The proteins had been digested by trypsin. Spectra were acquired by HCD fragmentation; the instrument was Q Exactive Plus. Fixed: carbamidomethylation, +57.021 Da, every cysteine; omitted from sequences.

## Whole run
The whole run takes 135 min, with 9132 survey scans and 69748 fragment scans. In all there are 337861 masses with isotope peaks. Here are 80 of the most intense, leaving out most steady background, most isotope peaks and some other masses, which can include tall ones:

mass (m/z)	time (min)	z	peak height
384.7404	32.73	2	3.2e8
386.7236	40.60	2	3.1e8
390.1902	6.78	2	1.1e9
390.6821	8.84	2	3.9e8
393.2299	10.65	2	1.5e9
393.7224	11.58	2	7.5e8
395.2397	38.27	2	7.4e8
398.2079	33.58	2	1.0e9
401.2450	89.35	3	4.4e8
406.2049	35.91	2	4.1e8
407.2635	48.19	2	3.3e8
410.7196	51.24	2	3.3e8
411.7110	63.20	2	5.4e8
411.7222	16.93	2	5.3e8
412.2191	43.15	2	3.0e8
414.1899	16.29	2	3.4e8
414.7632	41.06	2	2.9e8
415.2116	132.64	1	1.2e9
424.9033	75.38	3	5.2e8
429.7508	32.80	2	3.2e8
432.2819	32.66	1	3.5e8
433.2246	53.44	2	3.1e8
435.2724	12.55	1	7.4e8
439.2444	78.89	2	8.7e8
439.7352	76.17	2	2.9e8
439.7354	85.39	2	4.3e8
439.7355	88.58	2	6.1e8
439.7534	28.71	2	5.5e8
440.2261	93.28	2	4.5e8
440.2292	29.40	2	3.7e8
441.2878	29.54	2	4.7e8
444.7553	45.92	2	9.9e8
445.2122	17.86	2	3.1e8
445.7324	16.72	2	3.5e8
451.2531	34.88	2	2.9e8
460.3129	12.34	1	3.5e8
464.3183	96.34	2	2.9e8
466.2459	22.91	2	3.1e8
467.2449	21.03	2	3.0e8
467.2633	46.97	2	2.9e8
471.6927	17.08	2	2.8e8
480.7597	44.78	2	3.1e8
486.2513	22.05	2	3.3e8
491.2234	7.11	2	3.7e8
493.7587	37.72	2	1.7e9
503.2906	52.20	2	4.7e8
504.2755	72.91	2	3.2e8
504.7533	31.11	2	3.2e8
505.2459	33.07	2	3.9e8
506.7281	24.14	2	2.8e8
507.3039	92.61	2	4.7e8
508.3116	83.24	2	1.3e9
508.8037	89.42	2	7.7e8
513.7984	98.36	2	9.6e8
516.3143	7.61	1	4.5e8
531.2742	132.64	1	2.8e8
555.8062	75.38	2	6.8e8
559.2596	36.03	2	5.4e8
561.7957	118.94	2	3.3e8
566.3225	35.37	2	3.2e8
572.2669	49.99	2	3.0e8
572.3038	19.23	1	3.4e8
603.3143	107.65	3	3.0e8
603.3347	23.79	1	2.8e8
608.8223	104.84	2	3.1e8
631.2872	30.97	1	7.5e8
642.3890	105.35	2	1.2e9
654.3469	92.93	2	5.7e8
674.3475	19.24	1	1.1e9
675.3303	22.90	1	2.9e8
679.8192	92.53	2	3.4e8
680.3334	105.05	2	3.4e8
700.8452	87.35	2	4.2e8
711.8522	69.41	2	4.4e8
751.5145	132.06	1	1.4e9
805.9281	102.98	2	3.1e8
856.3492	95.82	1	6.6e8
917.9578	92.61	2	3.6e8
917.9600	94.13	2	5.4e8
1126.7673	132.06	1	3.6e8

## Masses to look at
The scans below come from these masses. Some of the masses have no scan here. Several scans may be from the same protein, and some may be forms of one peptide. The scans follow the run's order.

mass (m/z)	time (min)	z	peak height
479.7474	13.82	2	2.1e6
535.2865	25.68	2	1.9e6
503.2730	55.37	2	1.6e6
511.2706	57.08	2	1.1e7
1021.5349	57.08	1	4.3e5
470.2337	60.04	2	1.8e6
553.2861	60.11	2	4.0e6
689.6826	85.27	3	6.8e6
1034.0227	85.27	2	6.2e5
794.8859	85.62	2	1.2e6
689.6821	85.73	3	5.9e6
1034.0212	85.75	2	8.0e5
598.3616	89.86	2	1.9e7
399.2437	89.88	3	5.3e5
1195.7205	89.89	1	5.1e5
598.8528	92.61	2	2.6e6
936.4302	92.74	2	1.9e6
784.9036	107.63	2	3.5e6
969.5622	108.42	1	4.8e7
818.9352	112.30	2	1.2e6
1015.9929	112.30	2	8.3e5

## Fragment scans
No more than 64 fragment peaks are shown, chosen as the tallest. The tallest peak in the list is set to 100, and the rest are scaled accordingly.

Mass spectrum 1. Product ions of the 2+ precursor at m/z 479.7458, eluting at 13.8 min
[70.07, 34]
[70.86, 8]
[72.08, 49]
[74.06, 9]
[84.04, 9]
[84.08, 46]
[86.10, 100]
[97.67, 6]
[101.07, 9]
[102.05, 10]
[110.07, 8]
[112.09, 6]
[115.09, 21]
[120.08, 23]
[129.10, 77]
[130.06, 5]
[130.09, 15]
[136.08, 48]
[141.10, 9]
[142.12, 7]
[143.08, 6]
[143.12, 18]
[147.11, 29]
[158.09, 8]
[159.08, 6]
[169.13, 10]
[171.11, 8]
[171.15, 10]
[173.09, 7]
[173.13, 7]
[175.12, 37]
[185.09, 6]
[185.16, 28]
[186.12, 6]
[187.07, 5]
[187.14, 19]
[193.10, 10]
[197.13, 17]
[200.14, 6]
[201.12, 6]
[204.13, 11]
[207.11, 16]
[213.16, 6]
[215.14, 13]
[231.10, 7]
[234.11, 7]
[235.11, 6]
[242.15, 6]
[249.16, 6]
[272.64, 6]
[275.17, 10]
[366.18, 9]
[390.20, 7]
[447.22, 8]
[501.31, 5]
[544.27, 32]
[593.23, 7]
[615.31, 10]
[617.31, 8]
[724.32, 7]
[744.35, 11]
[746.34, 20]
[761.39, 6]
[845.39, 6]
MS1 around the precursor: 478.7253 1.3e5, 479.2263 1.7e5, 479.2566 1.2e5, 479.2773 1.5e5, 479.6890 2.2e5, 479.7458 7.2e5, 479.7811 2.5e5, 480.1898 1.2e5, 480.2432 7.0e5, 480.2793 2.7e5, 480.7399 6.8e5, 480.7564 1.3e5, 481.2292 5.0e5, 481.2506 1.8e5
Proposed sequence: LTEAPGN[Deamidated]GAK, almost certain, 98%
Fragment matches:
[70.07, 34] "immonium P"
[70.86, 8] "?"
[72.08, 49] "?"
[74.06, 9] "immonium T"
[84.04, 9] "immonium E-H2O"
[84.08, 46] "immonium K-NH3"
[86.10, 100] "immonium L/I"
[97.67, 6] "?"
[101.07, 9] "?"
[102.05, 10] "immonium E"
[110.07, 8] "?"
[112.09, 6] "?"
[115.09, 21] "?"
[120.08, 23] "?"
[129.10, 77] "y1-H2O"
[130.06, 5] "?"
[130.09, 15] "y1-NH3"
[136.08, 48] "?"
[141.10, 9] "?"
[142.12, 7] "?"
[143.08, 6] "?"
[143.12, 18] "?"
[147.11, 29] "y1"
[158.09, 8] "?"
[159.08, 6] "?"
[169.13, 10] "?"
[171.11, 8] "?"
[171.15, 10] "?"
[173.09, 7] "?"
[173.13, 7] "?"
[175.12, 37] "?"
[185.09, 6] "?"
[185.16, 28] "?"
[186.12, 6] "?"
[187.07, 5] "?"
[187.14, 19] "a2"
[193.10, 10] "?"
[197.13, 17] "b2-H2O"
[200.14, 6] "y2-H2O"
[201.12, 6] "y2-NH3"
[204.13, 11] "?"
[207.11, 16] "?"
[213.16, 6] "?"
[215.14, 13] "b2"
[231.10, 7] "?"
[234.11, 7] "?"
[235.11, 6] "?"
[242.15, 6] "?"
[249.16, 6] "?"
[272.64, 6] "y6^2"
[275.17, 10] "y3"
[366.18, 9] "?"
[390.20, 7] "y4"
[447.22, 8] "y5"
[501.31, 5] "?"
[544.27, 32] "y6"
[593.23, 7] "?"
[615.31, 10] "y7"
[617.31, 8] "?"
[724.32, 7] "?"
[744.35, 11] "y8"
[746.34, 20] "?"
[761.39, 6] "?"
[845.39, 6] "y9"

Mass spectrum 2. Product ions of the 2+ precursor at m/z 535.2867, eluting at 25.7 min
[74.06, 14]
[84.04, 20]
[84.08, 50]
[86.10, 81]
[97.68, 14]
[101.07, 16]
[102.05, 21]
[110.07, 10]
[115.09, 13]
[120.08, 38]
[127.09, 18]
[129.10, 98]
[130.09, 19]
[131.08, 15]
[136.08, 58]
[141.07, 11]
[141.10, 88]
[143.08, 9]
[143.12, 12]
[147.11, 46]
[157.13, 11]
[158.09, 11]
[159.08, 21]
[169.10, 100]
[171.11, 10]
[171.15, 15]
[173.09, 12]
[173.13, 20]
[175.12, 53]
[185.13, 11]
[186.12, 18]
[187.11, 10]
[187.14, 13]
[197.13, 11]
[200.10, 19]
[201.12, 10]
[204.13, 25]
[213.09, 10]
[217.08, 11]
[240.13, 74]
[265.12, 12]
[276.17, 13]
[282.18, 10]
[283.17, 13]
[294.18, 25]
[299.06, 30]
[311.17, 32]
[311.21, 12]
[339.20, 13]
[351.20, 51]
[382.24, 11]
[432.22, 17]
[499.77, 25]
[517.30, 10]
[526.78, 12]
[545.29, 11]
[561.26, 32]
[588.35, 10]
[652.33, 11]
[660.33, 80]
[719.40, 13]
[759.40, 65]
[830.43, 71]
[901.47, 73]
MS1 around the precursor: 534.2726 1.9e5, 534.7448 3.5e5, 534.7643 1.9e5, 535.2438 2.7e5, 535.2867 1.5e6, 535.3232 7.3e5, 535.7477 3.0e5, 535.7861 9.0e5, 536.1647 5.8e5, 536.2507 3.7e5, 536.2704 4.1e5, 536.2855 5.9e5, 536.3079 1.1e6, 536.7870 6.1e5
Proposed sequence: APAAVVEQER, almost certain, 99%
Fragment matches:
[74.06, 14] "?"
[84.04, 20] "immonium E-H2O"
[84.08, 50] "?"
[86.10, 81] "?"
[97.68, 14] "?"
[101.07, 16] "immonium Q"
[102.05, 21] "immonium E"
[110.07, 10] "?"
[115.09, 13] "int. AA-CO"
[120.08, 38] "?"
[127.09, 18] "?"
[129.10, 98] "?"
[130.09, 19] "?"
[131.08, 15] "?"
[136.08, 58] "?"
[141.07, 11] "?"
[141.10, 88] "a2"
[143.08, 9] "int. AA"
[143.12, 12] "int. AV-CO"
[147.11, 46] "?"
[157.13, 11] "?"
[158.09, 11] "y1-NH3"
[159.08, 21] "?"
[169.10, 100] "b2"
[171.11, 10] "int. AV"
[171.15, 15] "?"
[173.09, 12] "?"
[173.13, 20] "?"
[175.12, 53] "y1"
[185.13, 11] "?"
[186.12, 18] "?"
[187.11, 10] "?"
[187.14, 13] "?"
[197.13, 11] "?"
[200.10, 19] "?"
[201.12, 10] "?"
[204.13, 25] "?"
[213.09, 10] "?"
[217.08, 11] "?"
[240.13, 74] "b3"
[265.12, 12] "?"
[276.17, 13] "?"
[282.18, 10] "?"
[283.17, 13] "a4"
[294.18, 25] "?"
[299.06, 30] "?"
[311.17, 32] "b4"
[311.21, 12] "?"
[339.20, 13] "int. PAAV"
[351.20, 51] "?"
[382.24, 11] "?"
[432.22, 17] "y3"
[499.77, 25] "y9^2"
[517.30, 10] "?"
[526.78, 12] "?"
[545.29, 11] "?"
[561.26, 32] "y4"
[588.35, 10] "?"
[652.33, 11] "?"
[660.33, 80] "y5"
[719.40, 13] "?"
[759.40, 65] "y6"
[830.43, 71] "y7"
[901.47, 73] "y8"

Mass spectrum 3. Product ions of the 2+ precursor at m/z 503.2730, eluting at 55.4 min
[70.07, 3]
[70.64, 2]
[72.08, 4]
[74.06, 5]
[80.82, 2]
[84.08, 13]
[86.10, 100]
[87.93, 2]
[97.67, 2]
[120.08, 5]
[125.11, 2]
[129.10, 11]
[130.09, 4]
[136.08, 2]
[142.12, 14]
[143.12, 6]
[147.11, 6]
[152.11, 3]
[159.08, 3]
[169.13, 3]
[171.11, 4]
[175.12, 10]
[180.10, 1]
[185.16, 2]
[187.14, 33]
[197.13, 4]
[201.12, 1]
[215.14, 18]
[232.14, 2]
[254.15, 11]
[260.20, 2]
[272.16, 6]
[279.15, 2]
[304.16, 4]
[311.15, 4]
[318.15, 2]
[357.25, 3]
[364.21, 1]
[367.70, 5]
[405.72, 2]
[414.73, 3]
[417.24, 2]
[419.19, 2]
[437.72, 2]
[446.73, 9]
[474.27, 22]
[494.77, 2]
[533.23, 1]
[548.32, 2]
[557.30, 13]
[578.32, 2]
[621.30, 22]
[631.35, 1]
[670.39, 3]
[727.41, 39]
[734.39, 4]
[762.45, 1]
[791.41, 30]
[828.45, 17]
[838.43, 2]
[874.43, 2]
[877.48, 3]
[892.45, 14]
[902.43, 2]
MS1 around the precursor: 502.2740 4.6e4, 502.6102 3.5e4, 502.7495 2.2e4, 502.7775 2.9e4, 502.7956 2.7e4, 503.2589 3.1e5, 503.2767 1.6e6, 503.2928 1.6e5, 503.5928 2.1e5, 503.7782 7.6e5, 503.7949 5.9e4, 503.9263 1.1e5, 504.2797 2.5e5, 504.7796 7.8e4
Proposed sequence: ITGLM[Oxidation]GIER, almost certain, 99%
Fragment matches:
[70.07, 3] "?"
[70.64, 2] "?"
[72.08, 4] "?"
[74.06, 5] "immonium T"
[80.82, 2] "?"
[84.08, 13] "?"
[86.10, 100] "immonium L/I"
[87.93, 2] "?"
[97.67, 2] "?"
[120.08, 5] "?"
[125.11, 2] "?"
[129.10, 11] "?"
[130.09, 4] "?"
[136.08, 2] "?"
[142.12, 14] "?"
[143.12, 6] "int. GL-CO"
[147.11, 6] "?"
[152.11, 3] "?"
[159.08, 3] "int. TG"
[169.13, 3] "?"
[171.11, 4] "int. GL"
[175.12, 10] "y1"
[180.10, 1] "?"
[185.16, 2] "?"
[187.14, 33] "a2"
[197.13, 4] "b2-H2O"
[201.12, 1] "?"
[215.14, 18] "b2"
[232.14, 2] "?"
[254.15, 11] "b3-H2O"
[260.20, 2] "?"
[272.16, 6] "b3"
[279.15, 2] "y5-CH4SO^2"
[304.16, 4] "y2"
[311.15, 4] "y5^2"
[318.15, 2] "int. GLM[Oxidation]"
[357.25, 3] "?"
[364.21, 1] "?"
[367.70, 5] "y6^2"
[405.72, 2] "?"
[414.73, 3] "y8-CH4SO^2"
[417.24, 2] "y3"
[419.19, 2] "int. TGLM[Oxidation]"
[437.72, 2] "y8-H2O^2"
[446.73, 9] "y8^2"
[474.27, 22] "y4"
[494.77, 2] "?"
[533.23, 1] "?"
[548.32, 2] "?"
[557.30, 13] "y5-CH4SO"
[578.32, 2] "?"
[621.30, 22] "y5"
[631.35, 1] "?"
[670.39, 3] "y6-CH4SO"
[727.41, 39] "y7-CH4SO"
[734.39, 4] "y6"
[762.45, 1] "?"
[791.41, 30] "y7"
[828.45, 17] "y8-CH4SO"
[838.43, 2] "?"
[874.43, 2] "y8-H2O"
[877.48, 3] "?"
[892.45, 14] "y8"
[902.43, 2] "?"

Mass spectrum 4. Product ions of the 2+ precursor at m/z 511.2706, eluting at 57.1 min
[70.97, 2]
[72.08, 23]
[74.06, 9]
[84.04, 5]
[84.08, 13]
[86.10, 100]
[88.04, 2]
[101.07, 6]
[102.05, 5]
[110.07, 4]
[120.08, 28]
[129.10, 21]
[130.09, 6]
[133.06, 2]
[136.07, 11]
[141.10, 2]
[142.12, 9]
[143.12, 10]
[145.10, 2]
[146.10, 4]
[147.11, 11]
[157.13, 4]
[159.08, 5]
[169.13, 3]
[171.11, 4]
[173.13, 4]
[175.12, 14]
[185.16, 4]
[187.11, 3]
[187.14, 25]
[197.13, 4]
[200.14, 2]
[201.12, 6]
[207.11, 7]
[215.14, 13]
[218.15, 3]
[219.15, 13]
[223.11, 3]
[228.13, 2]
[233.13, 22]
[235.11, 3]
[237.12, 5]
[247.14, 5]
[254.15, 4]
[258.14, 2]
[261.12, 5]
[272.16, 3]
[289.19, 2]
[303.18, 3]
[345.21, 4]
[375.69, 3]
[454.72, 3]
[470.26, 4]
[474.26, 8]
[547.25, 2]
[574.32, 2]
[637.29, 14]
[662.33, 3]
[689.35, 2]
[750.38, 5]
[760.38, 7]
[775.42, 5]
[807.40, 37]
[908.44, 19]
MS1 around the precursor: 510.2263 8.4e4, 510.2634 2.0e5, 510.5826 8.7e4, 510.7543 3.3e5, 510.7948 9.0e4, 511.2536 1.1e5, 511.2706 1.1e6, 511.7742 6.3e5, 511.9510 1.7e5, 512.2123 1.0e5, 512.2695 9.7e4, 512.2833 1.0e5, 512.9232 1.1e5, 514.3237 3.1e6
Relative to scan 3, the neutral mass is about 16.00 Da heavier. Recurring here: scan 3's b2, b3, y1 and y4. Shifted by that mass, divided by the ion's charge: that scan's y5 to 637.29, y6 to 750.38, y6^2 to 375.69, y7 to 807.40, y8 to 908.44.
Proposed sequence: ITGLM[Dioxidation]GIER, highly likely, 90%
Fragment matches:
[70.97, 2] "?"
[72.08, 23] "?"
[74.06, 9] "immonium T"
[84.04, 5] "immonium E-H2O"
[84.08, 13] "?"
[86.10, 100] "immonium L/I"
[88.04, 2] "?"
[101.07, 6] "?"
[102.05, 5] "immonium E"
[110.07, 4] "?"
[120.08, 28] "?"
[129.10, 21] "?"
[130.09, 6] "?"
[133.06, 2] "?"
[136.07, 11] "?"
[141.10, 2] "?"
[142.12, 9] "?"
[143.12, 10] "int. GL-CO"
[145.10, 2] "?"
[146.10, 4] "?"
[147.11, 11] "?"
[157.13, 4] "?"
[159.08, 5] "int. TG"
[169.13, 3] "?"
[171.11, 4] "int. GL"
[173.13, 4] "?"
[175.12, 14] "y1"
[185.16, 4] "?"
[187.11, 3] "?"
[187.14, 25] "a2"
[197.13, 4] "b2-H2O"
[200.14, 2] "?"
[201.12, 6] "?"
[207.11, 7] "?"
[215.14, 13] "b2"
[218.15, 3] "?"
[219.15, 13] "?"
[223.11, 3] "?"
[228.13, 2] "?"
[233.13, 22] "?"
[235.11, 3] "?"
[237.12, 5] "?"
[247.14, 5] "?"
[254.15, 4] "b3-H2O"
[258.14, 2] "?"
[261.12, 5] "?"
[272.16, 3] "b3"
[289.19, 2] "?"
[303.18, 3] "?"
[345.21, 4] "?"
[375.69, 3] "y6^2"
[454.72, 3] "y8^2"
[470.26, 4] "?"
[474.26, 8] "y4"
[547.25, 2] "?"
[574.32, 2] "?"
[637.29, 14] "y5"
[662.33, 3] "?"
[689.35, 2] "?"
[750.38, 5] "y6"
[760.38, 7] "?"
[775.42, 5] "?"
[807.40, 37] "y7"
[908.44, 19] "y8"

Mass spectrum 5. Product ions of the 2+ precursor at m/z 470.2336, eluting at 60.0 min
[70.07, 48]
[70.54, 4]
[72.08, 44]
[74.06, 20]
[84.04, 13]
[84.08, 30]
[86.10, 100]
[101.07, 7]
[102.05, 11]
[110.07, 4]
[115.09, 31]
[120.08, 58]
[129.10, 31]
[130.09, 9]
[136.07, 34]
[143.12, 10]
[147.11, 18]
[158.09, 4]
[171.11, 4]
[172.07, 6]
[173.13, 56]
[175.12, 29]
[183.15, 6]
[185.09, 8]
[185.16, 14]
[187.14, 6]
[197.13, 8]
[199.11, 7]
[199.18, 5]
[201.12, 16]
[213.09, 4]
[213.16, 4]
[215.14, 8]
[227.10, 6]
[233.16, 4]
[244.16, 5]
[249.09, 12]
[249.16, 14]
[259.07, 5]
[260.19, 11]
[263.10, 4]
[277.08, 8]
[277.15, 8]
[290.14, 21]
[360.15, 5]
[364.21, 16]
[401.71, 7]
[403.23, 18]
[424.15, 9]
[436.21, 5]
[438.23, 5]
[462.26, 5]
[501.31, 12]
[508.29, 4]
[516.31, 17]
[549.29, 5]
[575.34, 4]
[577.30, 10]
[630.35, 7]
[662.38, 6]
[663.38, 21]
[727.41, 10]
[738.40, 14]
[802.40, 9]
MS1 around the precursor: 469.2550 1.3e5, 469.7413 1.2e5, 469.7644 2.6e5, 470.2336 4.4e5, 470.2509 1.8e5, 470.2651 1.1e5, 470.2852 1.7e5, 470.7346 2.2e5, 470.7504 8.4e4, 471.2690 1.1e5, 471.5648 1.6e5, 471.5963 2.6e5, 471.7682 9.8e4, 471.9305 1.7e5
Proposed sequence: M[Oxidation]EFIIN[Deamidated]R, almost certain, 99%
Fragment matches:
[70.07, 48] "?"
[70.54, 4] "?"
[72.08, 44] "?"
[74.06, 20] "?"
[84.04, 13] "immonium E-H2O"
[84.08, 30] "?"
[86.10, 100] "immonium L/I"
[101.07, 7] "?"
[102.05, 11] "immonium E"
[110.07, 4] "?"
[115.09, 31] "?"
[120.08, 58] "immonium F"
[129.10, 31] "?"
[130.09, 9] "?"
[136.07, 34] "?"
[143.12, 10] "?"
[147.11, 18] "?"
[158.09, 4] "y1-NH3"
[171.11, 4] "?"
[172.07, 6] "?"
[173.13, 56] "?"
[175.12, 29] "y1"
[183.15, 6] "?"
[185.09, 8] "?"
[185.16, 14] "?"
[187.14, 6] "?"
[197.13, 8] "?"
[199.11, 7] "?"
[199.18, 5] "?"
[201.12, 16] "?"
[213.09, 4] "b2-CH4SO"
[213.16, 4] "?"
[215.14, 8] "?"
[227.10, 6] "?"
[233.16, 4] "?"
[244.16, 5] "?"
[249.09, 12] "a2"
[249.16, 14] "?"
[259.07, 5] "b2-H2O"
[260.19, 11] "?"
[263.10, 4] "?"
[277.08, 8] "b2"
[277.15, 8] "?"
[290.14, 21] "y2"
[360.15, 5] "b3-CH4SO"
[364.21, 16] "?"
[401.71, 7] "?"
[403.23, 18] "y3"
[424.15, 9] "b3"
[436.21, 5] "?"
[438.23, 5] "prec-CH4SO^2"
[462.26, 5] "?"
[501.31, 12] "?"
[508.29, 4] "?"
[516.31, 17] "y4"
[549.29, 5] "?"
[575.34, 4] "?"
[577.30, 10] "?"
[630.35, 7] "?"
[662.38, 6] "?"
[663.38, 21] "y5"
[727.41, 10] "?"
[738.40, 14] "?"
[802.40, 9] "?"

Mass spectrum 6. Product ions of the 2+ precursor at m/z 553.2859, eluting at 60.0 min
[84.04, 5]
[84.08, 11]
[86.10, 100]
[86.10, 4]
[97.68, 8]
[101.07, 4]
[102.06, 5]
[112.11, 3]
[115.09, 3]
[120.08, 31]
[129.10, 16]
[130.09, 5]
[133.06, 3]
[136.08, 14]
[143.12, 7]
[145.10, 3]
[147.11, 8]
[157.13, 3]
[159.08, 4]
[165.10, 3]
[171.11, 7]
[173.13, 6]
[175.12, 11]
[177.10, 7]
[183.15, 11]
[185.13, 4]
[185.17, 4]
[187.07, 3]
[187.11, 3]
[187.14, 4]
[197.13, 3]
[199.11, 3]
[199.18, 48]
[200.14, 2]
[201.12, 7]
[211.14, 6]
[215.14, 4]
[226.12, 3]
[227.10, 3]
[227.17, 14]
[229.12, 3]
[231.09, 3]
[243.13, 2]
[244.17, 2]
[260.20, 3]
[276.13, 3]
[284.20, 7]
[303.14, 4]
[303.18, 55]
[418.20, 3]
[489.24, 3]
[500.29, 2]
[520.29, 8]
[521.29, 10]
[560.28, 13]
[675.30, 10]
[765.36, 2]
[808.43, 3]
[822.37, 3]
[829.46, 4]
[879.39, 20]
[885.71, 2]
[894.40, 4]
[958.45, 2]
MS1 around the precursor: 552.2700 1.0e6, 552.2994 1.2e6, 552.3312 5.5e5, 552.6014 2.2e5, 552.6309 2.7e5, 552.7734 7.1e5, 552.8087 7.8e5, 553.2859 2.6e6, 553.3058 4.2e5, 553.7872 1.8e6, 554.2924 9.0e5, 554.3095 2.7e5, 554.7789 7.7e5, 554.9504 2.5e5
Proposed sequence: IIGFDAADQR, almost certain, 99%
Fragment matches:
[84.04, 5] "immonium Q-NH3"
[84.08, 11] "?"
[86.10, 100] "immonium L/I"
[86.10, 4] "?"
[97.68, 8] "?"
[101.07, 4] "immonium Q"
[102.06, 5] "?"
[112.11, 3] "?"
[115.09, 3] "?"
[120.08, 31] "immonium F"
[129.10, 16] "?"
[130.09, 5] "?"
[133.06, 3] "?"
[136.08, 14] "?"
[143.12, 7] "int. IG-CO"
[145.10, 3] "?"
[147.11, 8] "?"
[157.13, 3] "?"
[159.08, 4] "int. DA-CO"
[165.10, 3] "?"
[171.11, 7] "int. IG"
[173.13, 6] "?"
[175.12, 11] "y1"
[177.10, 7] "?"
[183.15, 11] "?"
[185.13, 4] "?"
[185.17, 4] "?"
[187.07, 3] "int. DA"
[187.11, 3] "?"
[187.14, 4] "?"
[197.13, 3] "?"
[199.11, 3] "?"
[199.18, 48] "a2"
[200.14, 2] "?"
[201.12, 7] "?"
[211.14, 6] "?"
[215.14, 4] "?"
[226.12, 3] "?"
[227.10, 3] "?"
[227.17, 14] "b2"
[229.12, 3] "?"
[231.09, 3] "?"
[243.13, 2] "?"
[244.17, 2] "?"
[260.20, 3] "?"
[276.13, 3] "?"
[284.20, 7] "b3"
[303.14, 4] "?"
[303.18, 55] "y2"
[418.20, 3] "y3"
[489.24, 3] "y4"
[500.29, 2] "?"
[520.29, 8] "?"
[521.29, 10] "?"
[560.28, 13] "y5"
[675.30, 10] "y6"
[765.36, 2] "?"
[808.43, 3] "?"
[822.37, 3] "y7"
[829.46, 4] "?"
[879.39, 20] "y8"
[885.71, 2] "?"
[894.40, 4] "?"
[958.45, 2] "?"

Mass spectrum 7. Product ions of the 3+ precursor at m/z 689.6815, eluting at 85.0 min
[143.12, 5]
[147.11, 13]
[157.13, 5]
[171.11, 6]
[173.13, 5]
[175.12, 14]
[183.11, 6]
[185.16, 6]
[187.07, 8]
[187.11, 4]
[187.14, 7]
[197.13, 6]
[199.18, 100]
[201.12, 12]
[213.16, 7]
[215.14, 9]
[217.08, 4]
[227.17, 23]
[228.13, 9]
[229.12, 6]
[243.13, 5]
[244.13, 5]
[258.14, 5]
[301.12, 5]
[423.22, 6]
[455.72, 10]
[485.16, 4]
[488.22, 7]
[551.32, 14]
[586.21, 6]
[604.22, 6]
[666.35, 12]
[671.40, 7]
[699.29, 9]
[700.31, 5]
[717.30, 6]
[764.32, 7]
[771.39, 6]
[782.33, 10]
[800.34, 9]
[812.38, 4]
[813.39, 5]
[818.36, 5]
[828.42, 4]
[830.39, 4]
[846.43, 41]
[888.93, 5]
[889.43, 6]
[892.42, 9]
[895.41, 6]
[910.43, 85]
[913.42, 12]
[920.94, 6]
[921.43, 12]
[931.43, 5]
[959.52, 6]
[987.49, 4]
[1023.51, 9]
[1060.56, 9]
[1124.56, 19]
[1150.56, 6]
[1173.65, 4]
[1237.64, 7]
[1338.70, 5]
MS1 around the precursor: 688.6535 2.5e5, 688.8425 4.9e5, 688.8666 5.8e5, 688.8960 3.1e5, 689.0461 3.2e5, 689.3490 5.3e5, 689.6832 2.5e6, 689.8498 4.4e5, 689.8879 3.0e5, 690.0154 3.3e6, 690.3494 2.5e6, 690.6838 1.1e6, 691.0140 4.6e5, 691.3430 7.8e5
Proposed sequence: LIGGGESDTITIPM[Oxidation]DKFEK, almost certain, 99%
Fragment matches:
[143.12, 5] "int. IG-CO"
[147.11, 13] "y1"
[157.13, 5] "?"
[171.11, 6] "int. IG"
[173.13, 5] "?"
[175.12, 14] "?"
[183.11, 6] "?"
[185.16, 6] "?"
[187.07, 8] "int. GE"
[187.11, 4] "?"
[187.14, 7] "int. TI-CO"
[197.13, 6] "int. TI-H2O"
[199.18, 100] "a2"
[201.12, 12] "?"
[213.16, 7] "?"
[215.14, 9] "int. TI"
[217.08, 4] "int. ES"
[227.17, 23] "b2"
[228.13, 9] "int. IGG"
[229.12, 6] "?"
[243.13, 5] "?"
[244.13, 5] "int. DK"
[258.14, 5] "y2-H2O"
[301.12, 5] "int. GGGE"
[423.22, 6] "y3"
[455.72, 10] "y7^2"
[485.16, 4] "?"
[488.22, 7] "int. PM[Oxidation]DK"
[551.32, 14] "y4"
[586.21, 6] "?"
[604.22, 6] "?"
[666.35, 12] "y5"
[671.40, 7] "?"
[699.29, 9] "?"
[700.31, 5] "?"
[717.30, 6] "?"
[764.32, 7] "?"
[771.39, 6] "?"
[782.33, 10] "?"
[800.34, 9] "?"
[812.38, 4] "b9-H2O"
[813.39, 5] "y6"
[818.36, 5] "?"
[828.42, 4] "?"
[830.39, 4] "b9"
[846.43, 41] "y7-CH4SO"
[888.93, 5] "y17-CH4SO^2"
[889.43, 6] "y17-CH4SO^2 iso1"
[892.42, 9] "y16^2"
[895.41, 6] "?"
[910.43, 85] "y7"
[913.42, 12] "?"
[920.94, 6] "y17^2"
[921.43, 12] "?"
[931.43, 5] "?"
[959.52, 6] "y8-CH4SO"
[987.49, 4] "?"
[1023.51, 9] "y8"
[1060.56, 9] "?"
[1124.56, 19] "y9"
[1150.56, 6] "?"
[1173.65, 4] "y10-CH4SO"
[1237.64, 7] "y10"
[1338.70, 5] "y11"

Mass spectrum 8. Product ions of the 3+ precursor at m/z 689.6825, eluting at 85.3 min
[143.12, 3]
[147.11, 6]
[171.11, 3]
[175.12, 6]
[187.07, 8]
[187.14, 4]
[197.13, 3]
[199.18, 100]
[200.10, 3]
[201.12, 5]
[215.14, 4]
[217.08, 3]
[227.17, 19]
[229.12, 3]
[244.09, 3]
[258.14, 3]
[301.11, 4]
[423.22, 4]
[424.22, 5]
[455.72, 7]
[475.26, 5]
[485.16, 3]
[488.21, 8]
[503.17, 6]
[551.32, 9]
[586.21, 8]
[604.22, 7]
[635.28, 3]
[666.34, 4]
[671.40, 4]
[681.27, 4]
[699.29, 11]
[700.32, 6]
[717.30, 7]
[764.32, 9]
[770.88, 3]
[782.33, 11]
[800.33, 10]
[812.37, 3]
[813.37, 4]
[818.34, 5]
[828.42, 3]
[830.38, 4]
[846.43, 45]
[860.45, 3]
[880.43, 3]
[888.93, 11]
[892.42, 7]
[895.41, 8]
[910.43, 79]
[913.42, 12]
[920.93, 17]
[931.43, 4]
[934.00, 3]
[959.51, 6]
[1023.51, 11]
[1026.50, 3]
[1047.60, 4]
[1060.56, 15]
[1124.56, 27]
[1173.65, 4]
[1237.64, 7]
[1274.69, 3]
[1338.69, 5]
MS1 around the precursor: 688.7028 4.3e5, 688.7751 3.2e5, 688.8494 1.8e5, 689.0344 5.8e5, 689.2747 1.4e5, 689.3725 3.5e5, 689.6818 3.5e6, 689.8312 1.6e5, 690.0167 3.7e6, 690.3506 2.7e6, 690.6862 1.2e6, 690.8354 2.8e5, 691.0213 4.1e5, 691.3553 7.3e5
Same precursor as scan 7 and at about the same time. Recurring here: scan 7's y7, y7^2, y8, y9, y10, y11, y16^2 and y17^2.
Proposed sequence: LIGGGESDTITIPM[Oxidation]DKFEK, almost certain, 99%
Fragment matches:
[143.12, 3] "int. IG-CO"
[147.11, 6] "y1"
[171.11, 3] "int. IG"
[175.12, 6] "?"
[187.07, 8] "int. GE"
[187.14, 4] "int. TI-CO"
[197.13, 3] "int. TI-H2O"
[199.18, 100] "a2"
[200.10, 3] "?"
[201.12, 5] "?"
[215.14, 4] "int. TI"
[217.08, 3] "int. ES"
[227.17, 19] "b2"
[229.12, 3] "?"
[244.09, 3] "int. GGE"
[258.14, 3] "y2-H2O"
[301.11, 4] "int. GGGE"
[423.22, 4] "y3"
[424.22, 5] "?"
[455.72, 7] "y7^2"
[475.26, 5] "?"
[485.16, 3] "?"
[488.21, 8] "int. PM[Oxidation]DK"
[503.17, 6] "?"
[551.32, 9] "y4"
[586.21, 8] "?"
[604.22, 7] "?"
[635.28, 3] "int. PM[Oxidation]DKF"
[666.34, 4] "y5"
[671.40, 4] "?"
[681.27, 4] "?"
[699.29, 11] "?"
[700.32, 6] "?"
[717.30, 7] "?"
[764.32, 9] "int. PM[Oxidation]DKFE"
[770.88, 3] "y13^2"
[782.33, 11] "?"
[800.33, 10] "?"
[812.37, 3] "b9-H2O"
[813.37, 4] "y6"
[818.34, 5] "?"
[828.42, 3] "?"
[830.38, 4] "b9"
[846.43, 45] "y7-CH4SO"
[860.45, 3] "?"
[880.43, 3] "?"
[888.93, 11] "y17-CH4SO^2"
[892.42, 7] "y16^2"
[895.41, 8] "?"
[910.43, 79] "y7"
[913.42, 12] "?"
[920.93, 17] "y17^2"
[931.43, 4] "?"
[934.00, 3] "?"
[959.51, 6] "y8-CH4SO"
[1023.51, 11] "y8"
[1026.50, 3] "b11-H2O"
[1047.60, 4] "?"
[1060.56, 15] "y9-CH4SO"
[1124.56, 27] "y9"
[1173.65, 4] "y10-CH4SO"
[1237.64, 7] "y10"
[1274.69, 3] "y11-CH4SO"
[1338.69, 5] "y11"

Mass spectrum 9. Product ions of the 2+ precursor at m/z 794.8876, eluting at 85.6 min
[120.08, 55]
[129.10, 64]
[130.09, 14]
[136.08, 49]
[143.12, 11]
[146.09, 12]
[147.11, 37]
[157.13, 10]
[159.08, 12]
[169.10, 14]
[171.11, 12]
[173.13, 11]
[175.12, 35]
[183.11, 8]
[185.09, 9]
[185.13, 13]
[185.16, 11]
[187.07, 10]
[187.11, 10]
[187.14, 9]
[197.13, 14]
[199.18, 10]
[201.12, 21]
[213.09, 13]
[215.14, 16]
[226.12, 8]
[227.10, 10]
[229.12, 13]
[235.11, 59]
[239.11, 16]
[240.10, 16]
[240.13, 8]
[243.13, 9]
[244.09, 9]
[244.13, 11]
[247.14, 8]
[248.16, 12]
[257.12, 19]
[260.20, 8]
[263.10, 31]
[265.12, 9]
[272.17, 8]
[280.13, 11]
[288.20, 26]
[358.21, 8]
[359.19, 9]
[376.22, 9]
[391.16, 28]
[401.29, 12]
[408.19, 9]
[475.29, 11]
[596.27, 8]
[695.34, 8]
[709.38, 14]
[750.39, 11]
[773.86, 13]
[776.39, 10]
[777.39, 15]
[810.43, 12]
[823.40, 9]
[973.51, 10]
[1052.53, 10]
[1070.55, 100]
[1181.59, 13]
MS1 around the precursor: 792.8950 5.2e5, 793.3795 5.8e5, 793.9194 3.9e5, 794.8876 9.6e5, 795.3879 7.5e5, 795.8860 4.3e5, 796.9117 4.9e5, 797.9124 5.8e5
Proposed sequence: DFQQPYTSFVQTK, almost certain, 99%
Fragment matches:
[120.08, 55] "immonium F"
[129.10, 64] "y1-H2O"
[130.09, 14] "y1-NH3"
[136.08, 49] "immonium Y"
[143.12, 11] "?"
[146.09, 12] "?"
[147.11, 37] "y1"
[157.13, 10] "?"
[159.08, 12] "?"
[169.10, 14] "?"
[171.11, 12] "?"
[173.13, 11] "?"
[175.12, 35] "?"
[183.11, 8] "?"
[185.09, 9] "?"
[185.13, 13] "?"
[185.16, 11] "?"
[187.07, 10] "?"
[187.11, 10] "?"
[187.14, 9] "?"
[197.13, 14] "?"
[199.18, 10] "?"
[201.12, 21] "?"
[213.09, 13] "?"
[215.14, 16] "?"
[226.12, 8] "int. QP"
[227.10, 10] "?"
[229.12, 13] "?"
[235.11, 59] "a2"
[239.11, 16] "?"
[240.10, 16] "?"
[240.13, 8] "?"
[243.13, 9] "?"
[244.09, 9] "?"
[244.13, 11] "?"
[247.14, 8] "int. FV"
[248.16, 12] "y2"
[257.12, 19] "int. QQ"
[260.20, 8] "?"
[263.10, 31] "b2"
[265.12, 9] "int. YT"
[272.17, 8] "?"
[280.13, 11] "?"
[288.20, 26] "?"
[358.21, 8] "y3-H2O"
[359.19, 9] "y3-NH3"
[376.22, 9] "y3"
[391.16, 28] "b3"
[401.29, 12] "?"
[408.19, 9] "?"
[475.29, 11] "y4"
[596.27, 8] "int. PYTSF"
[695.34, 8] "int. PYTSFV"
[709.38, 14] "y6"
[750.39, 11] "?"
[773.86, 13] "?"
[776.39, 10] "?"
[777.39, 15] "?"
[810.43, 12] "y7"
[823.40, 9] "?"
[973.51, 10] "y8"
[1052.53, 10] "y9-H2O"
[1070.55, 100] "y9"
[1181.59, 13] "y10-NH3"

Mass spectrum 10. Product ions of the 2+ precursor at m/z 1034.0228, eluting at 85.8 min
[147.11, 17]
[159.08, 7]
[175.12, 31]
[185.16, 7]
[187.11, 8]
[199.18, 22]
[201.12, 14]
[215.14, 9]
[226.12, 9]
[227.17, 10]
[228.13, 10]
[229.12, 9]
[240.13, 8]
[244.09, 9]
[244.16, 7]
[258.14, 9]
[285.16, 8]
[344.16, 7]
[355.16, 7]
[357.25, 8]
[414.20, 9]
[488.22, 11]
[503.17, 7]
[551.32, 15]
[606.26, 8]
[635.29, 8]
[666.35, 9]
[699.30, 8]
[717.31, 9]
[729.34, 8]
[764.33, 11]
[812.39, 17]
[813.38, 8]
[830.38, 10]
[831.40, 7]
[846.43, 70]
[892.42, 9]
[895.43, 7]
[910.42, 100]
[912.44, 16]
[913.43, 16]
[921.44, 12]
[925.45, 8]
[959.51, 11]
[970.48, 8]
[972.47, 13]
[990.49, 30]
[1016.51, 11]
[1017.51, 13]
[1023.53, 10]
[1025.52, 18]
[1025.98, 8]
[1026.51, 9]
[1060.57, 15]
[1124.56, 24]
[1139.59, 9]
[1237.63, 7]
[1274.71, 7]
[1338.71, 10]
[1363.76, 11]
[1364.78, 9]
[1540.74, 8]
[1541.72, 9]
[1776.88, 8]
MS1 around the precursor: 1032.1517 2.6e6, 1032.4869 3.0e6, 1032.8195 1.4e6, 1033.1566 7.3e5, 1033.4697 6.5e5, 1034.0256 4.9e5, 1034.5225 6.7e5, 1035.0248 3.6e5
Same neutral mass as scan 8, at another charge. The peaks in common include that scan's y5, y6, y7, y8, y9, y10, y11 and y16^2.
Proposed sequence: LIGGGESDTITIPM[Oxidation]DKFEK, almost certain, 99%
Fragment matches:
[147.11, 17] "y1"
[159.08, 7] "?"
[175.12, 31] "?"
[185.16, 7] "?"
[187.11, 8] "?"
[199.18, 22] "a2"
[201.12, 14] "?"
[215.14, 9] "?"
[226.12, 9] "?"
[227.17, 10] "b2"
[228.13, 10] "int. IGG"
[229.12, 9] "?"
[240.13, 8] "?"
[244.09, 9] "int. GGE"
[244.16, 7] "?"
[258.14, 9] "y2-H2O"
[285.16, 8] "int. IGGG"
[344.16, 7] "?"
[355.16, 7] "?"
[357.25, 8] "?"
[414.20, 9] "?"
[488.22, 11] "?"
[503.17, 7] "?"
[551.32, 15] "y4"
[606.26, 8] "?"
[635.29, 8] "int. PM[Oxidation]DKF"
[666.35, 9] "y5"
[699.30, 8] "?"
[717.31, 9] "?"
[729.34, 8] "b8"
[764.33, 11] "?"
[812.39, 17] "b9-H2O"
[813.38, 8] "y6"
[830.38, 10] "b9"
[831.40, 7] "?"
[846.43, 70] "y7-CH4SO"
[892.42, 9] "y16^2"
[895.43, 7] "?"
[910.42, 100] "y7"
[912.44, 16] "?"
[913.43, 16] "?"
[921.44, 12] "?"
[925.45, 8] "b10-H2O"
[959.51, 11] "y8-CH4SO"
[970.48, 8] "?"
[972.47, 13] "?"
[990.49, 30] "?"
[1016.51, 11] "?"
[1017.51, 13] "?"
[1023.53, 10] "y8"
[1025.52, 18] "prec-NH3^2"
[1025.98, 8] "?"
[1026.51, 9] "b11-H2O"
[1060.57, 15] "y9-CH4SO"
[1124.56, 24] "y9"
[1139.59, 9] "b12-H2O"
[1237.63, 7] "y10"
[1274.71, 7] "?"
[1338.71, 10] "y11"
[1363.76, 11] "?"
[1364.78, 9] "?"
[1540.74, 8] "y13"
[1541.72, 9] "?"
[1776.88, 8] "?"

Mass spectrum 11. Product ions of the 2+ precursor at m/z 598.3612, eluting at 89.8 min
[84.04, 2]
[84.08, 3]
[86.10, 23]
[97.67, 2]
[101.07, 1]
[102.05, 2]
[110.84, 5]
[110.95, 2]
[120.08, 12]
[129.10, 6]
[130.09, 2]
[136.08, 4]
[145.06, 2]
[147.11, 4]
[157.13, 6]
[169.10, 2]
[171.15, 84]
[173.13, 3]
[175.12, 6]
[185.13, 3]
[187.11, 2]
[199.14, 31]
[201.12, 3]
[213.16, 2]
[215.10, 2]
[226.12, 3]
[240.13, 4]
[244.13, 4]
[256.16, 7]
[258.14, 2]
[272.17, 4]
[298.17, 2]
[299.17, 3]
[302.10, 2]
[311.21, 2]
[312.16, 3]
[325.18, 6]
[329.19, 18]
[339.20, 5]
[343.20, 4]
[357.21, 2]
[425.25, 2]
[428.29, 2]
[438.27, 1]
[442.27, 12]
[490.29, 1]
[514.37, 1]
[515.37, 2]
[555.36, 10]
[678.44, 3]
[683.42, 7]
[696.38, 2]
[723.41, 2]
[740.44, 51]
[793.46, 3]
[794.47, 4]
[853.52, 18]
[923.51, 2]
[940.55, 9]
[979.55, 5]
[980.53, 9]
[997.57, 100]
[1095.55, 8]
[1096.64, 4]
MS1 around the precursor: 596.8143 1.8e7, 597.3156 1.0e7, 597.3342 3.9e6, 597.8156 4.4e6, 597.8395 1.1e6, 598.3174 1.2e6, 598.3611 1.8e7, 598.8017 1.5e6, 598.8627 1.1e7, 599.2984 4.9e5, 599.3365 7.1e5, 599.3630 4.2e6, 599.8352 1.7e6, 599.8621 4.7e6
Proposed sequence: VVGSLGQILGPR, almost certain, 99%
Fragment matches:
[84.04, 2] "immonium Q-NH3"
[84.08, 3] "?"
[86.10, 23] "immonium L/I"
[97.67, 2] "?"
[101.07, 1] "immonium Q"
[102.05, 2] "?"
[110.84, 5] "?"
[110.95, 2] "?"
[120.08, 12] "?"
[129.10, 6] "?"
[130.09, 2] "?"
[136.08, 4] "?"
[145.06, 2] "int. GS"
[147.11, 4] "?"
[157.13, 6] "?"
[169.10, 2] "?"
[171.15, 84] "a2"
[173.13, 3] "int. SL-CO"
[175.12, 6] "y1"
[185.13, 3] "?"
[187.11, 2] "?"
[199.14, 31] "b2"
[201.12, 3] "int. SL"
[213.16, 2] "?"
[215.10, 2] "?"
[226.12, 3] "int. VGS-H2O"
[240.13, 4] "int. GSL-H2O"
[244.13, 4] "int. VGS"
[256.16, 7] "b3"
[258.14, 2] "int. GSL"
[272.17, 4] "y2"
[298.17, 2] "?"
[299.17, 3] "int. LGQ"
[302.10, 2] "?"
[311.21, 2] "?"
[312.16, 3] "y3-NH3"
[325.18, 6] "b4-H2O"
[329.19, 18] "y3"
[339.20, 5] "?"
[343.20, 4] "b4"
[357.21, 2] "int. VGSL"
[425.25, 2] "y4-NH3"
[428.29, 2] "?"
[438.27, 1] "b5-H2O"
[442.27, 12] "y4"
[490.29, 1] "y10-H2O^2"
[514.37, 1] "?"
[515.37, 2] "?"
[555.36, 10] "y5"
[678.44, 3] "?"
[683.42, 7] "y6"
[696.38, 2] "?"
[723.41, 2] "y7-NH3"
[740.44, 51] "y7"
[793.46, 3] "?"
[794.47, 4] "?"
[853.52, 18] "y8"
[923.51, 2] "?"
[940.55, 9] "y9"
[979.55, 5] "y10-H2O"
[980.53, 9] "?"
[997.57, 100] "y10"
[1095.55, 8] "?"
[1096.64, 4] "y11"

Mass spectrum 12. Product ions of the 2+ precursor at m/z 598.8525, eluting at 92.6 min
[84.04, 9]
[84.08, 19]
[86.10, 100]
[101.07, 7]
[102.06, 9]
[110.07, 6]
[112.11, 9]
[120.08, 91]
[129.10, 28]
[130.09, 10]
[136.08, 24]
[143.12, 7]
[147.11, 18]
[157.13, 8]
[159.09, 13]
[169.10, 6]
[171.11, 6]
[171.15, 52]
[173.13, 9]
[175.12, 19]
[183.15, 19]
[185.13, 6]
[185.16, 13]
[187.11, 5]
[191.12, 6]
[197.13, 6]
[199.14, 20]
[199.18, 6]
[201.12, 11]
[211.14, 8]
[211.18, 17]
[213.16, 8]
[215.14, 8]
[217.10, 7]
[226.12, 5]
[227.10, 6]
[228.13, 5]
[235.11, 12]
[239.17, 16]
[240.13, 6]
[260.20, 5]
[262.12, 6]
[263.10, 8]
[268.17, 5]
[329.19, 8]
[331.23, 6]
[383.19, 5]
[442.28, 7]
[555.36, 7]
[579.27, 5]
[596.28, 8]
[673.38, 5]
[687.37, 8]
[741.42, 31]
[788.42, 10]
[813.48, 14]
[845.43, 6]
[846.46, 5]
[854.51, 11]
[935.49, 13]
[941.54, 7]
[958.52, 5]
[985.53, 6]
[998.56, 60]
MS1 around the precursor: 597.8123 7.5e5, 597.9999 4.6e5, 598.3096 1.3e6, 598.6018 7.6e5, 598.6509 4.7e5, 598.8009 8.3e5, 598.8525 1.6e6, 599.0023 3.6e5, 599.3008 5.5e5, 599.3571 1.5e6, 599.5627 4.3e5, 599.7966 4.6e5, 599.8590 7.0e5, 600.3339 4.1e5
Compared with scan 11, this peptide measures about 0.98 Da heavier. Shared peaks include scan 11's b2, y1, y3, y4 and y5. Moved by the same mass: scan 11's y7 to 741.42, y8 to 854.51, y9 to 941.54, y10 to 998.56.
Proposed sequence: VVGSLGQ[Deamidated]ILGPR, almost certain, 98%
Fragment matches:
[84.04, 9] "?"
[84.08, 19] "?"
[86.10, 100] "immonium L/I"
[101.07, 7] "?"
[102.06, 9] "?"
[110.07, 6] "?"
[112.11, 9] "?"
[120.08, 91] "?"
[129.10, 28] "?"
[130.09, 10] "?"
[136.08, 24] "?"
[143.12, 7] "?"
[147.11, 18] "?"
[157.13, 8] "?"
[159.09, 13] "?"
[169.10, 6] "?"
[171.11, 6] "?"
[171.15, 52] "a2"
[173.13, 9] "?"
[175.12, 19] "y1"
[183.15, 19] "?"
[185.13, 6] "?"
[185.16, 13] "?"
[187.11, 5] "?"
[191.12, 6] "?"
[197.13, 6] "?"
[199.14, 20] "b2"
[199.18, 6] "?"
[201.12, 11] "?"
[211.14, 8] "?"
[211.18, 17] "?"
[213.16, 8] "?"
[215.14, 8] "?"
[217.10, 7] "?"
[226.12, 5] "?"
[227.10, 6] "?"
[228.13, 5] "?"
[235.11, 12] "?"
[239.17, 16] "?"
[240.13, 6] "?"
[260.20, 5] "?"
[262.12, 6] "?"
[263.10, 8] "?"
[268.17, 5] "int. LGP"
[329.19, 8] "y3"
[331.23, 6] "?"
[383.19, 5] "?"
[442.28, 7] "y4"
[555.36, 7] "y5"
[579.27, 5] "?"
[596.28, 8] "?"
[673.38, 5] "?"
[687.37, 8] "?"
[741.42, 31] "y7"
[788.42, 10] "?"
[813.48, 14] "?"
[845.43, 6] "?"
[846.46, 5] "?"
[854.51, 11] "y8"
[935.49, 13] "?"
[941.54, 7] "y9"
[958.52, 5] "?"
[985.53, 6] "?"
[998.56, 60] "y10"

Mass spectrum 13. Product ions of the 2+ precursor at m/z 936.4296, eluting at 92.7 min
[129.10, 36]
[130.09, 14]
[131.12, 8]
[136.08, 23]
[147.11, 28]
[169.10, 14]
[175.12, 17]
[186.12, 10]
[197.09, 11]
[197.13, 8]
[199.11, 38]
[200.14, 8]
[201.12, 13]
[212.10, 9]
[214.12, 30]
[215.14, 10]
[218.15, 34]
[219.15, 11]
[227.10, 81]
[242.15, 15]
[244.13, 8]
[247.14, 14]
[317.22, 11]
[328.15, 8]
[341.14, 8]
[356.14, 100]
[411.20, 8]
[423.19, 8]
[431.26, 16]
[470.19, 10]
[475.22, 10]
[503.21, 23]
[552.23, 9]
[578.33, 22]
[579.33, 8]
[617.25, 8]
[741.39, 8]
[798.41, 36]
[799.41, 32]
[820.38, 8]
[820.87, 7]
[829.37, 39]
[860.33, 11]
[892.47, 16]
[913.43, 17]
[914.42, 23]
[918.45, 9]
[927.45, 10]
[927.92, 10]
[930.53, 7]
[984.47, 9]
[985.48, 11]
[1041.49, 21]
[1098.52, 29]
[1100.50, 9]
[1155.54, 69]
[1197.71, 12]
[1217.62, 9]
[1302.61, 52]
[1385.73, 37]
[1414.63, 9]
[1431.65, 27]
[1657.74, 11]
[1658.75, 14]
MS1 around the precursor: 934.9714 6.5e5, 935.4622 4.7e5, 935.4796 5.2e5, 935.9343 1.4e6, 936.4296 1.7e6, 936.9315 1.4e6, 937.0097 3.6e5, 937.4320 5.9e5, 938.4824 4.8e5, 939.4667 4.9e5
Proposed sequence: VNPEEFGGGADGYFDVAK, highly likely, 90%
Fragment matches:
[129.10, 36] "y1-H2O"
[130.09, 14] "y1-NH3"
[131.12, 8] "?"
[136.08, 23] "immonium Y"
[147.11, 28] "y1"
[169.10, 14] "?"
[175.12, 17] "?"
[186.12, 10] "a2"
[197.09, 11] "b2-NH3"
[197.13, 8] "?"
[199.11, 38] "?"
[200.14, 8] "y2-H2O"
[201.12, 13] "y2-NH3"
[212.10, 9] "?"
[214.12, 30] "b2"
[215.14, 10] "?"
[218.15, 34] "y2"
[219.15, 11] "?"
[227.10, 81] "?"
[242.15, 15] "?"
[244.13, 8] "?"
[247.14, 14] "?"
[317.22, 11] "y3"
[328.15, 8] "?"
[341.14, 8] "int. NPE"
[356.14, 100] "int. PEE"
[411.20, 8] "?"
[423.19, 8] "b4-NH3"
[431.26, 16] "?"
[470.19, 10] "int. NPEE"
[475.22, 10] "?"
[503.21, 23] "int. PEEF"
[552.23, 9] "b5-NH3"
[578.33, 22] "?"
[579.33, 8] "y5"
[617.25, 8] "int. PEEFGG"
[741.39, 8] "?"
[798.41, 36] "?"
[799.41, 32] "y7"
[820.38, 8] "?"
[820.87, 7] "y16-H2O^2"
[829.37, 39] "?"
[860.33, 11] "?"
[892.47, 16] "?"
[913.43, 17] "?"
[914.42, 23] "y8"
[918.45, 9] "?"
[927.45, 10] "?"
[927.92, 10] "prec-NH3^2"
[930.53, 7] "?"
[984.47, 9] "?"
[985.48, 11] "y9"
[1041.49, 21] "?"
[1098.52, 29] "?"
[1100.50, 9] "?"
[1155.54, 69] "?"
[1197.71, 12] "?"
[1217.62, 9] "?"
[1302.61, 52] "?"
[1385.73, 37] "?"
[1414.63, 9] "y14-H2O"
[1431.65, 27] "?"
[1657.74, 11] "?"
[1658.75, 14] "y16"

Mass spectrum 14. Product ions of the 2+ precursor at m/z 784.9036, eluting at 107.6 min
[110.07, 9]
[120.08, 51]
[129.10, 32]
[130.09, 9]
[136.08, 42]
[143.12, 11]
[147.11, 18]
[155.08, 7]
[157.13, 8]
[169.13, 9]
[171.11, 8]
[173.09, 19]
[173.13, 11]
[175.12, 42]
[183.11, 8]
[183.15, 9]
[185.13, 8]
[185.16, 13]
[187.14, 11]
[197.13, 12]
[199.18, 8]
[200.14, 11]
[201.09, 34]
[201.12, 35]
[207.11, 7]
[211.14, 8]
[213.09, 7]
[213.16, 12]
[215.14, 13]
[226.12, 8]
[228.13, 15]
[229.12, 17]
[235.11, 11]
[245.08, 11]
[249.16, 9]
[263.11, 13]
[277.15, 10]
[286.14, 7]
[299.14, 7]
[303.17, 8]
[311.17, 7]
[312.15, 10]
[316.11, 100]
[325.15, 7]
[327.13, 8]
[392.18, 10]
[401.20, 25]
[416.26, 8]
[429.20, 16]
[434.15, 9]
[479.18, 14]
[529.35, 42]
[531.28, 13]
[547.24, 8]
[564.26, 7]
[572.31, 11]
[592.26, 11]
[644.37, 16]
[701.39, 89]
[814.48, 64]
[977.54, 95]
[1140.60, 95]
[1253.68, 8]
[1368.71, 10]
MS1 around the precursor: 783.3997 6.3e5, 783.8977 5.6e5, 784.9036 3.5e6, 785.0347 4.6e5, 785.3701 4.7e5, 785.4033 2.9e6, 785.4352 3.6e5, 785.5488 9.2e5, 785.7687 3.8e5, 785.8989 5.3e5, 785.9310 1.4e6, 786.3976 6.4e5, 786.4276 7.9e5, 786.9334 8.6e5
Proposed sequence: AEDIYYIGDLIQR, almost certain, 99%
Fragment matches:
[110.07, 9] "?"
[120.08, 51] "?"
[129.10, 32] "?"
[130.09, 9] "?"
[136.08, 42] "immonium Y"
[143.12, 11] "int. IG-CO"
[147.11, 18] "?"
[155.08, 7] "?"
[157.13, 8] "?"
[169.13, 9] "?"
[171.11, 8] "int. IG"
[173.09, 19] "a2"
[173.13, 11] "?"
[175.12, 42] "y1"
[183.11, 8] "?"
[183.15, 9] "?"
[185.13, 8] "?"
[185.16, 13] "?"
[187.14, 11] "?"
[197.13, 12] "?"
[199.18, 8] "?"
[200.14, 11] "?"
[201.09, 34] "b2"
[201.12, 35] "int. DI-CO"
[207.11, 7] "?"
[211.14, 8] "?"
[213.09, 7] "?"
[213.16, 12] "?"
[215.14, 13] "?"
[226.12, 8] "?"
[228.13, 15] "?"
[229.12, 17] "int. DI"
[235.11, 11] "?"
[245.08, 11] "int. ED"
[249.16, 9] "int. IY-CO"
[263.11, 13] "?"
[277.15, 10] "int. IY"
[286.14, 7] "?"
[299.14, 7] "int. YY-CO"
[303.17, 8] "y2"
[311.17, 7] "?"
[312.15, 10] "?"
[316.11, 100] "b3"
[325.15, 7] "?"
[327.13, 8] "int. YY"
[392.18, 10] "int. DIY"
[401.20, 25] "a4"
[416.26, 8] "y3"
[429.20, 16] "b4"
[434.15, 9] "?"
[479.18, 14] "?"
[529.35, 42] "y4"
[531.28, 13] "?"
[547.24, 8] "?"
[564.26, 7] "?"
[572.31, 11] "?"
[592.26, 11] "b5"
[644.37, 16] "y5"
[701.39, 89] "y6"
[814.48, 64] "y7"
[977.54, 95] "y8"
[1140.60, 95] "y9"
[1253.68, 8] "y10"
[1368.71, 10] "y11"

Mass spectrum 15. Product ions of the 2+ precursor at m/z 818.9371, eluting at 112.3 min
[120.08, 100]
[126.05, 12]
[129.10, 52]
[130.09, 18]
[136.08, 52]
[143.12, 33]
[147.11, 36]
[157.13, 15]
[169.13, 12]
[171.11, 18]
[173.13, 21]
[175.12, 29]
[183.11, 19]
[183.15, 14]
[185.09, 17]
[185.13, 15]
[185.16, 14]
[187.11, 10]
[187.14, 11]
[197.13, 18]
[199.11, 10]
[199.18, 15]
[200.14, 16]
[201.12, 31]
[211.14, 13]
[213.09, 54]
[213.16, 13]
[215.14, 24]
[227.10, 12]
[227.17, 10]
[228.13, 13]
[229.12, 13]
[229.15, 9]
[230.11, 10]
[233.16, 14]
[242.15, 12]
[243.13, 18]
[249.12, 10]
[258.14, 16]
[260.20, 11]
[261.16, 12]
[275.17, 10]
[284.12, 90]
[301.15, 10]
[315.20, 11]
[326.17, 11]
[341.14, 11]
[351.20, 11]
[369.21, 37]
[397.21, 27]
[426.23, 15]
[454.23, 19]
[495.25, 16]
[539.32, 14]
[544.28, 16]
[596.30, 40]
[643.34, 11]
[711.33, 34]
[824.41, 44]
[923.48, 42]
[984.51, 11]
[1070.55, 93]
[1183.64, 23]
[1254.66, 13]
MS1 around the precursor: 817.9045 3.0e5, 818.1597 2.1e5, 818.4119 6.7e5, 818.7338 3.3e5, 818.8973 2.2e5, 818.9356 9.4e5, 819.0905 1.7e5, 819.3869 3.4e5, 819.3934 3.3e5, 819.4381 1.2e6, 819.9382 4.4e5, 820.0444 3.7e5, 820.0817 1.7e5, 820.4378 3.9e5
Proposed sequence: GLPDAIFVIDTGYQK, highly likely, 90%
Fragment matches:
[120.08, 100] "immonium F"
[126.05, 12] "?"
[129.10, 52] "y1-H2O"
[130.09, 18] "y1-NH3"
[136.08, 52] "immonium Y"
[143.12, 33] "a2"
[147.11, 36] "y1"
[157.13, 15] "int. AI-CO"
[169.13, 12] "?"
[171.11, 18] "b2"
[173.13, 21] "?"
[175.12, 29] "?"
[183.11, 19] "?"
[183.15, 14] "int. LP-CO"
[185.09, 17] "int. PD-CO"
[185.13, 15] "int. AI"
[185.16, 14] "int. VI-CO"
[187.11, 10] "?"
[187.14, 11] "?"
[197.13, 18] "?"
[199.11, 10] "?"
[199.18, 15] "?"
[200.14, 16] "?"
[201.12, 31] "int. ID-CO"
[211.14, 13] "int. LP"
[213.09, 54] "int. PD"
[213.16, 13] "int. VI"
[215.14, 24] "?"
[227.10, 12] "?"
[227.17, 10] "?"
[228.13, 13] "?"
[229.12, 13] "int. ID"
[229.15, 9] "?"
[230.11, 10] "?"
[233.16, 14] "int. IF-CO"
[242.15, 12] "?"
[243.13, 18] "?"
[249.12, 10] "?"
[258.14, 16] "y2-NH3"
[260.20, 11] "?"
[261.16, 12] "int. IF"
[275.17, 10] "y2"
[284.12, 90] "int. PDA"
[301.15, 10] "?"
[315.20, 11] "?"
[326.17, 11] "int. LPD"
[341.14, 11] "?"
[351.20, 11] "?"
[369.21, 37] "?"
[397.21, 27] "int. LPDA"
[426.23, 15] "a5"
[454.23, 19] "b5"
[495.25, 16] "y4"
[539.32, 14] "?"
[544.28, 16] "int. PDAIF"
[596.30, 40] "y5"
[643.34, 11] "int. PDAIFV"
[711.33, 34] "y6"
[824.41, 44] "y7"
[923.48, 42] "y8"
[984.51, 11] "?"
[1070.55, 93] "y9"
[1183.64, 23] "y10"
[1254.66, 13] "y11"

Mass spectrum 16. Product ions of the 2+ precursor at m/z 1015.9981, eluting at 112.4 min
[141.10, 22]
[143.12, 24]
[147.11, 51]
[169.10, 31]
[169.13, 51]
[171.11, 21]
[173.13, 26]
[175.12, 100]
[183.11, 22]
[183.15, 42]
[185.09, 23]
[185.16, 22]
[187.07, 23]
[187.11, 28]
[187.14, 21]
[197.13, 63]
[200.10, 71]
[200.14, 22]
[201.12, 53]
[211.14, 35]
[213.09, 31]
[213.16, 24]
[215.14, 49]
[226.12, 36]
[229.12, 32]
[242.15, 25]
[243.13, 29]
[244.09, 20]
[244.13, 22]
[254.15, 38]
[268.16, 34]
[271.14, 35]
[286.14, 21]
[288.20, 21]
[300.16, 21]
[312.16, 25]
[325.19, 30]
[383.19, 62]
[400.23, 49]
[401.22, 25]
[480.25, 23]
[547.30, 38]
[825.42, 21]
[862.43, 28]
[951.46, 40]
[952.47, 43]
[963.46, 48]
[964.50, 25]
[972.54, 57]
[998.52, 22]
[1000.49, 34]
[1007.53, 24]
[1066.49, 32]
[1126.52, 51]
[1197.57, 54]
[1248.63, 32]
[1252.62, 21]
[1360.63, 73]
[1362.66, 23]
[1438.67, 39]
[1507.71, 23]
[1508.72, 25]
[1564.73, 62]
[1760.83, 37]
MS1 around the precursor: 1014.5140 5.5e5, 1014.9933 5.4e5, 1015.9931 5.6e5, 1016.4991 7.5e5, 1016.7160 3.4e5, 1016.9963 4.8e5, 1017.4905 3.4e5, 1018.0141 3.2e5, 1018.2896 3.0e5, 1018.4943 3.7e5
Proposed sequence: AQAPVGFYAYTWEFPQR, highly likely, 90%
Fragment matches:
[141.10, 22] "?"
[143.12, 24] "?"
[147.11, 51] "?"
[169.10, 31] "?"
[169.13, 51] "?"
[171.11, 21] "?"
[173.13, 26] "?"
[175.12, 100] "y1"
[183.11, 22] "?"
[183.15, 42] "?"
[185.09, 23] "?"
[185.16, 22] "?"
[187.07, 23] "?"
[187.11, 28] "?"
[187.14, 21] "?"
[197.13, 63] "?"
[200.10, 71] "b2"
[200.14, 22] "?"
[201.12, 53] "?"
[211.14, 35] "?"
[213.09, 31] "?"
[213.16, 24] "?"
[215.14, 49] "?"
[226.12, 36] "?"
[229.12, 32] "?"
[242.15, 25] "?"
[243.13, 29] "?"
[244.09, 20] "?"
[244.13, 22] "?"
[254.15, 38] "int. PVG"
[268.16, 34] "int. APV"
[271.14, 35] "b3"
[286.14, 21] "?"
[288.20, 21] "?"
[300.16, 21] "?"
[312.16, 25] "?"
[325.19, 30] "int. APVG"
[383.19, 62] "?"
[400.23, 49] "y3"
[401.22, 25] "int. PVGF"
[480.25, 23] "?"
[547.30, 38] "y4"
[825.42, 21] "?"
[862.43, 28] "?"
[951.46, 40] "?"
[952.47, 43] "?"
[963.46, 48] "y7"
[964.50, 25] "?"
[972.54, 57] "?"
[998.52, 22] "?"
[1000.49, 34] "?"
[1007.53, 24] "?"
[1066.49, 32] "?"
[1126.52, 51] "y8"
[1197.57, 54] "y9"
[1248.63, 32] "?"
[1252.62, 21] "?"
[1360.63, 73] "y10"
[1362.66, 23] "?"
[1438.67, 39] "?"
[1507.71, 23] "?"
[1508.72, 25] "?"
[1564.73, 62] "y12"
[1760.83, 37] "y14"

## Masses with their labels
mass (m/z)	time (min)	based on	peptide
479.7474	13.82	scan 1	LTEAPGN[Deamidated]GAK
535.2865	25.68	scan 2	APAAVVEQER
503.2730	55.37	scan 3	ITGLM[Oxidation]GIER
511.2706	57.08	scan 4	ITGLM[Dioxidation]GIER
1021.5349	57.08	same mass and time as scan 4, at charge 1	ITGLM[Dioxidation]GIER
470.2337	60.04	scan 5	M[Oxidation]EFIIN[Deamidated]R
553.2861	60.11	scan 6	IIGFDAADQR
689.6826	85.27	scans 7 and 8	LIGGGESDTITIPM[Oxidation]DKFEK
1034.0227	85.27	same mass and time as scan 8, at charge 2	LIGGGESDTITIPM[Oxidation]DKFEK
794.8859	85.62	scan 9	DFQQPYTSFVQTK
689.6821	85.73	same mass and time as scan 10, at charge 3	LIGGGESDTITIPM[Oxidation]DKFEK
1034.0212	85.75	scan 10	LIGGGESDTITIPM[Oxidation]DKFEK
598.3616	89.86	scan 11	VVGSLGQILGPR
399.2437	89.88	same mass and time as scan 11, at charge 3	VVGSLGQILGPR
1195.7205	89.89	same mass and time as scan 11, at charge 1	VVGSLGQILGPR
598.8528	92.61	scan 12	VVGSLGQ[Deamidated]ILGPR
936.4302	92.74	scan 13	VNPEEFGGGADGYFDVAK
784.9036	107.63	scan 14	AEDIYYIGDLIQR
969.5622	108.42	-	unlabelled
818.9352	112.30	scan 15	GLPDAIFVIDTGYQK
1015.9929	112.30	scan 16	AQAPVGFYAYTWEFPQR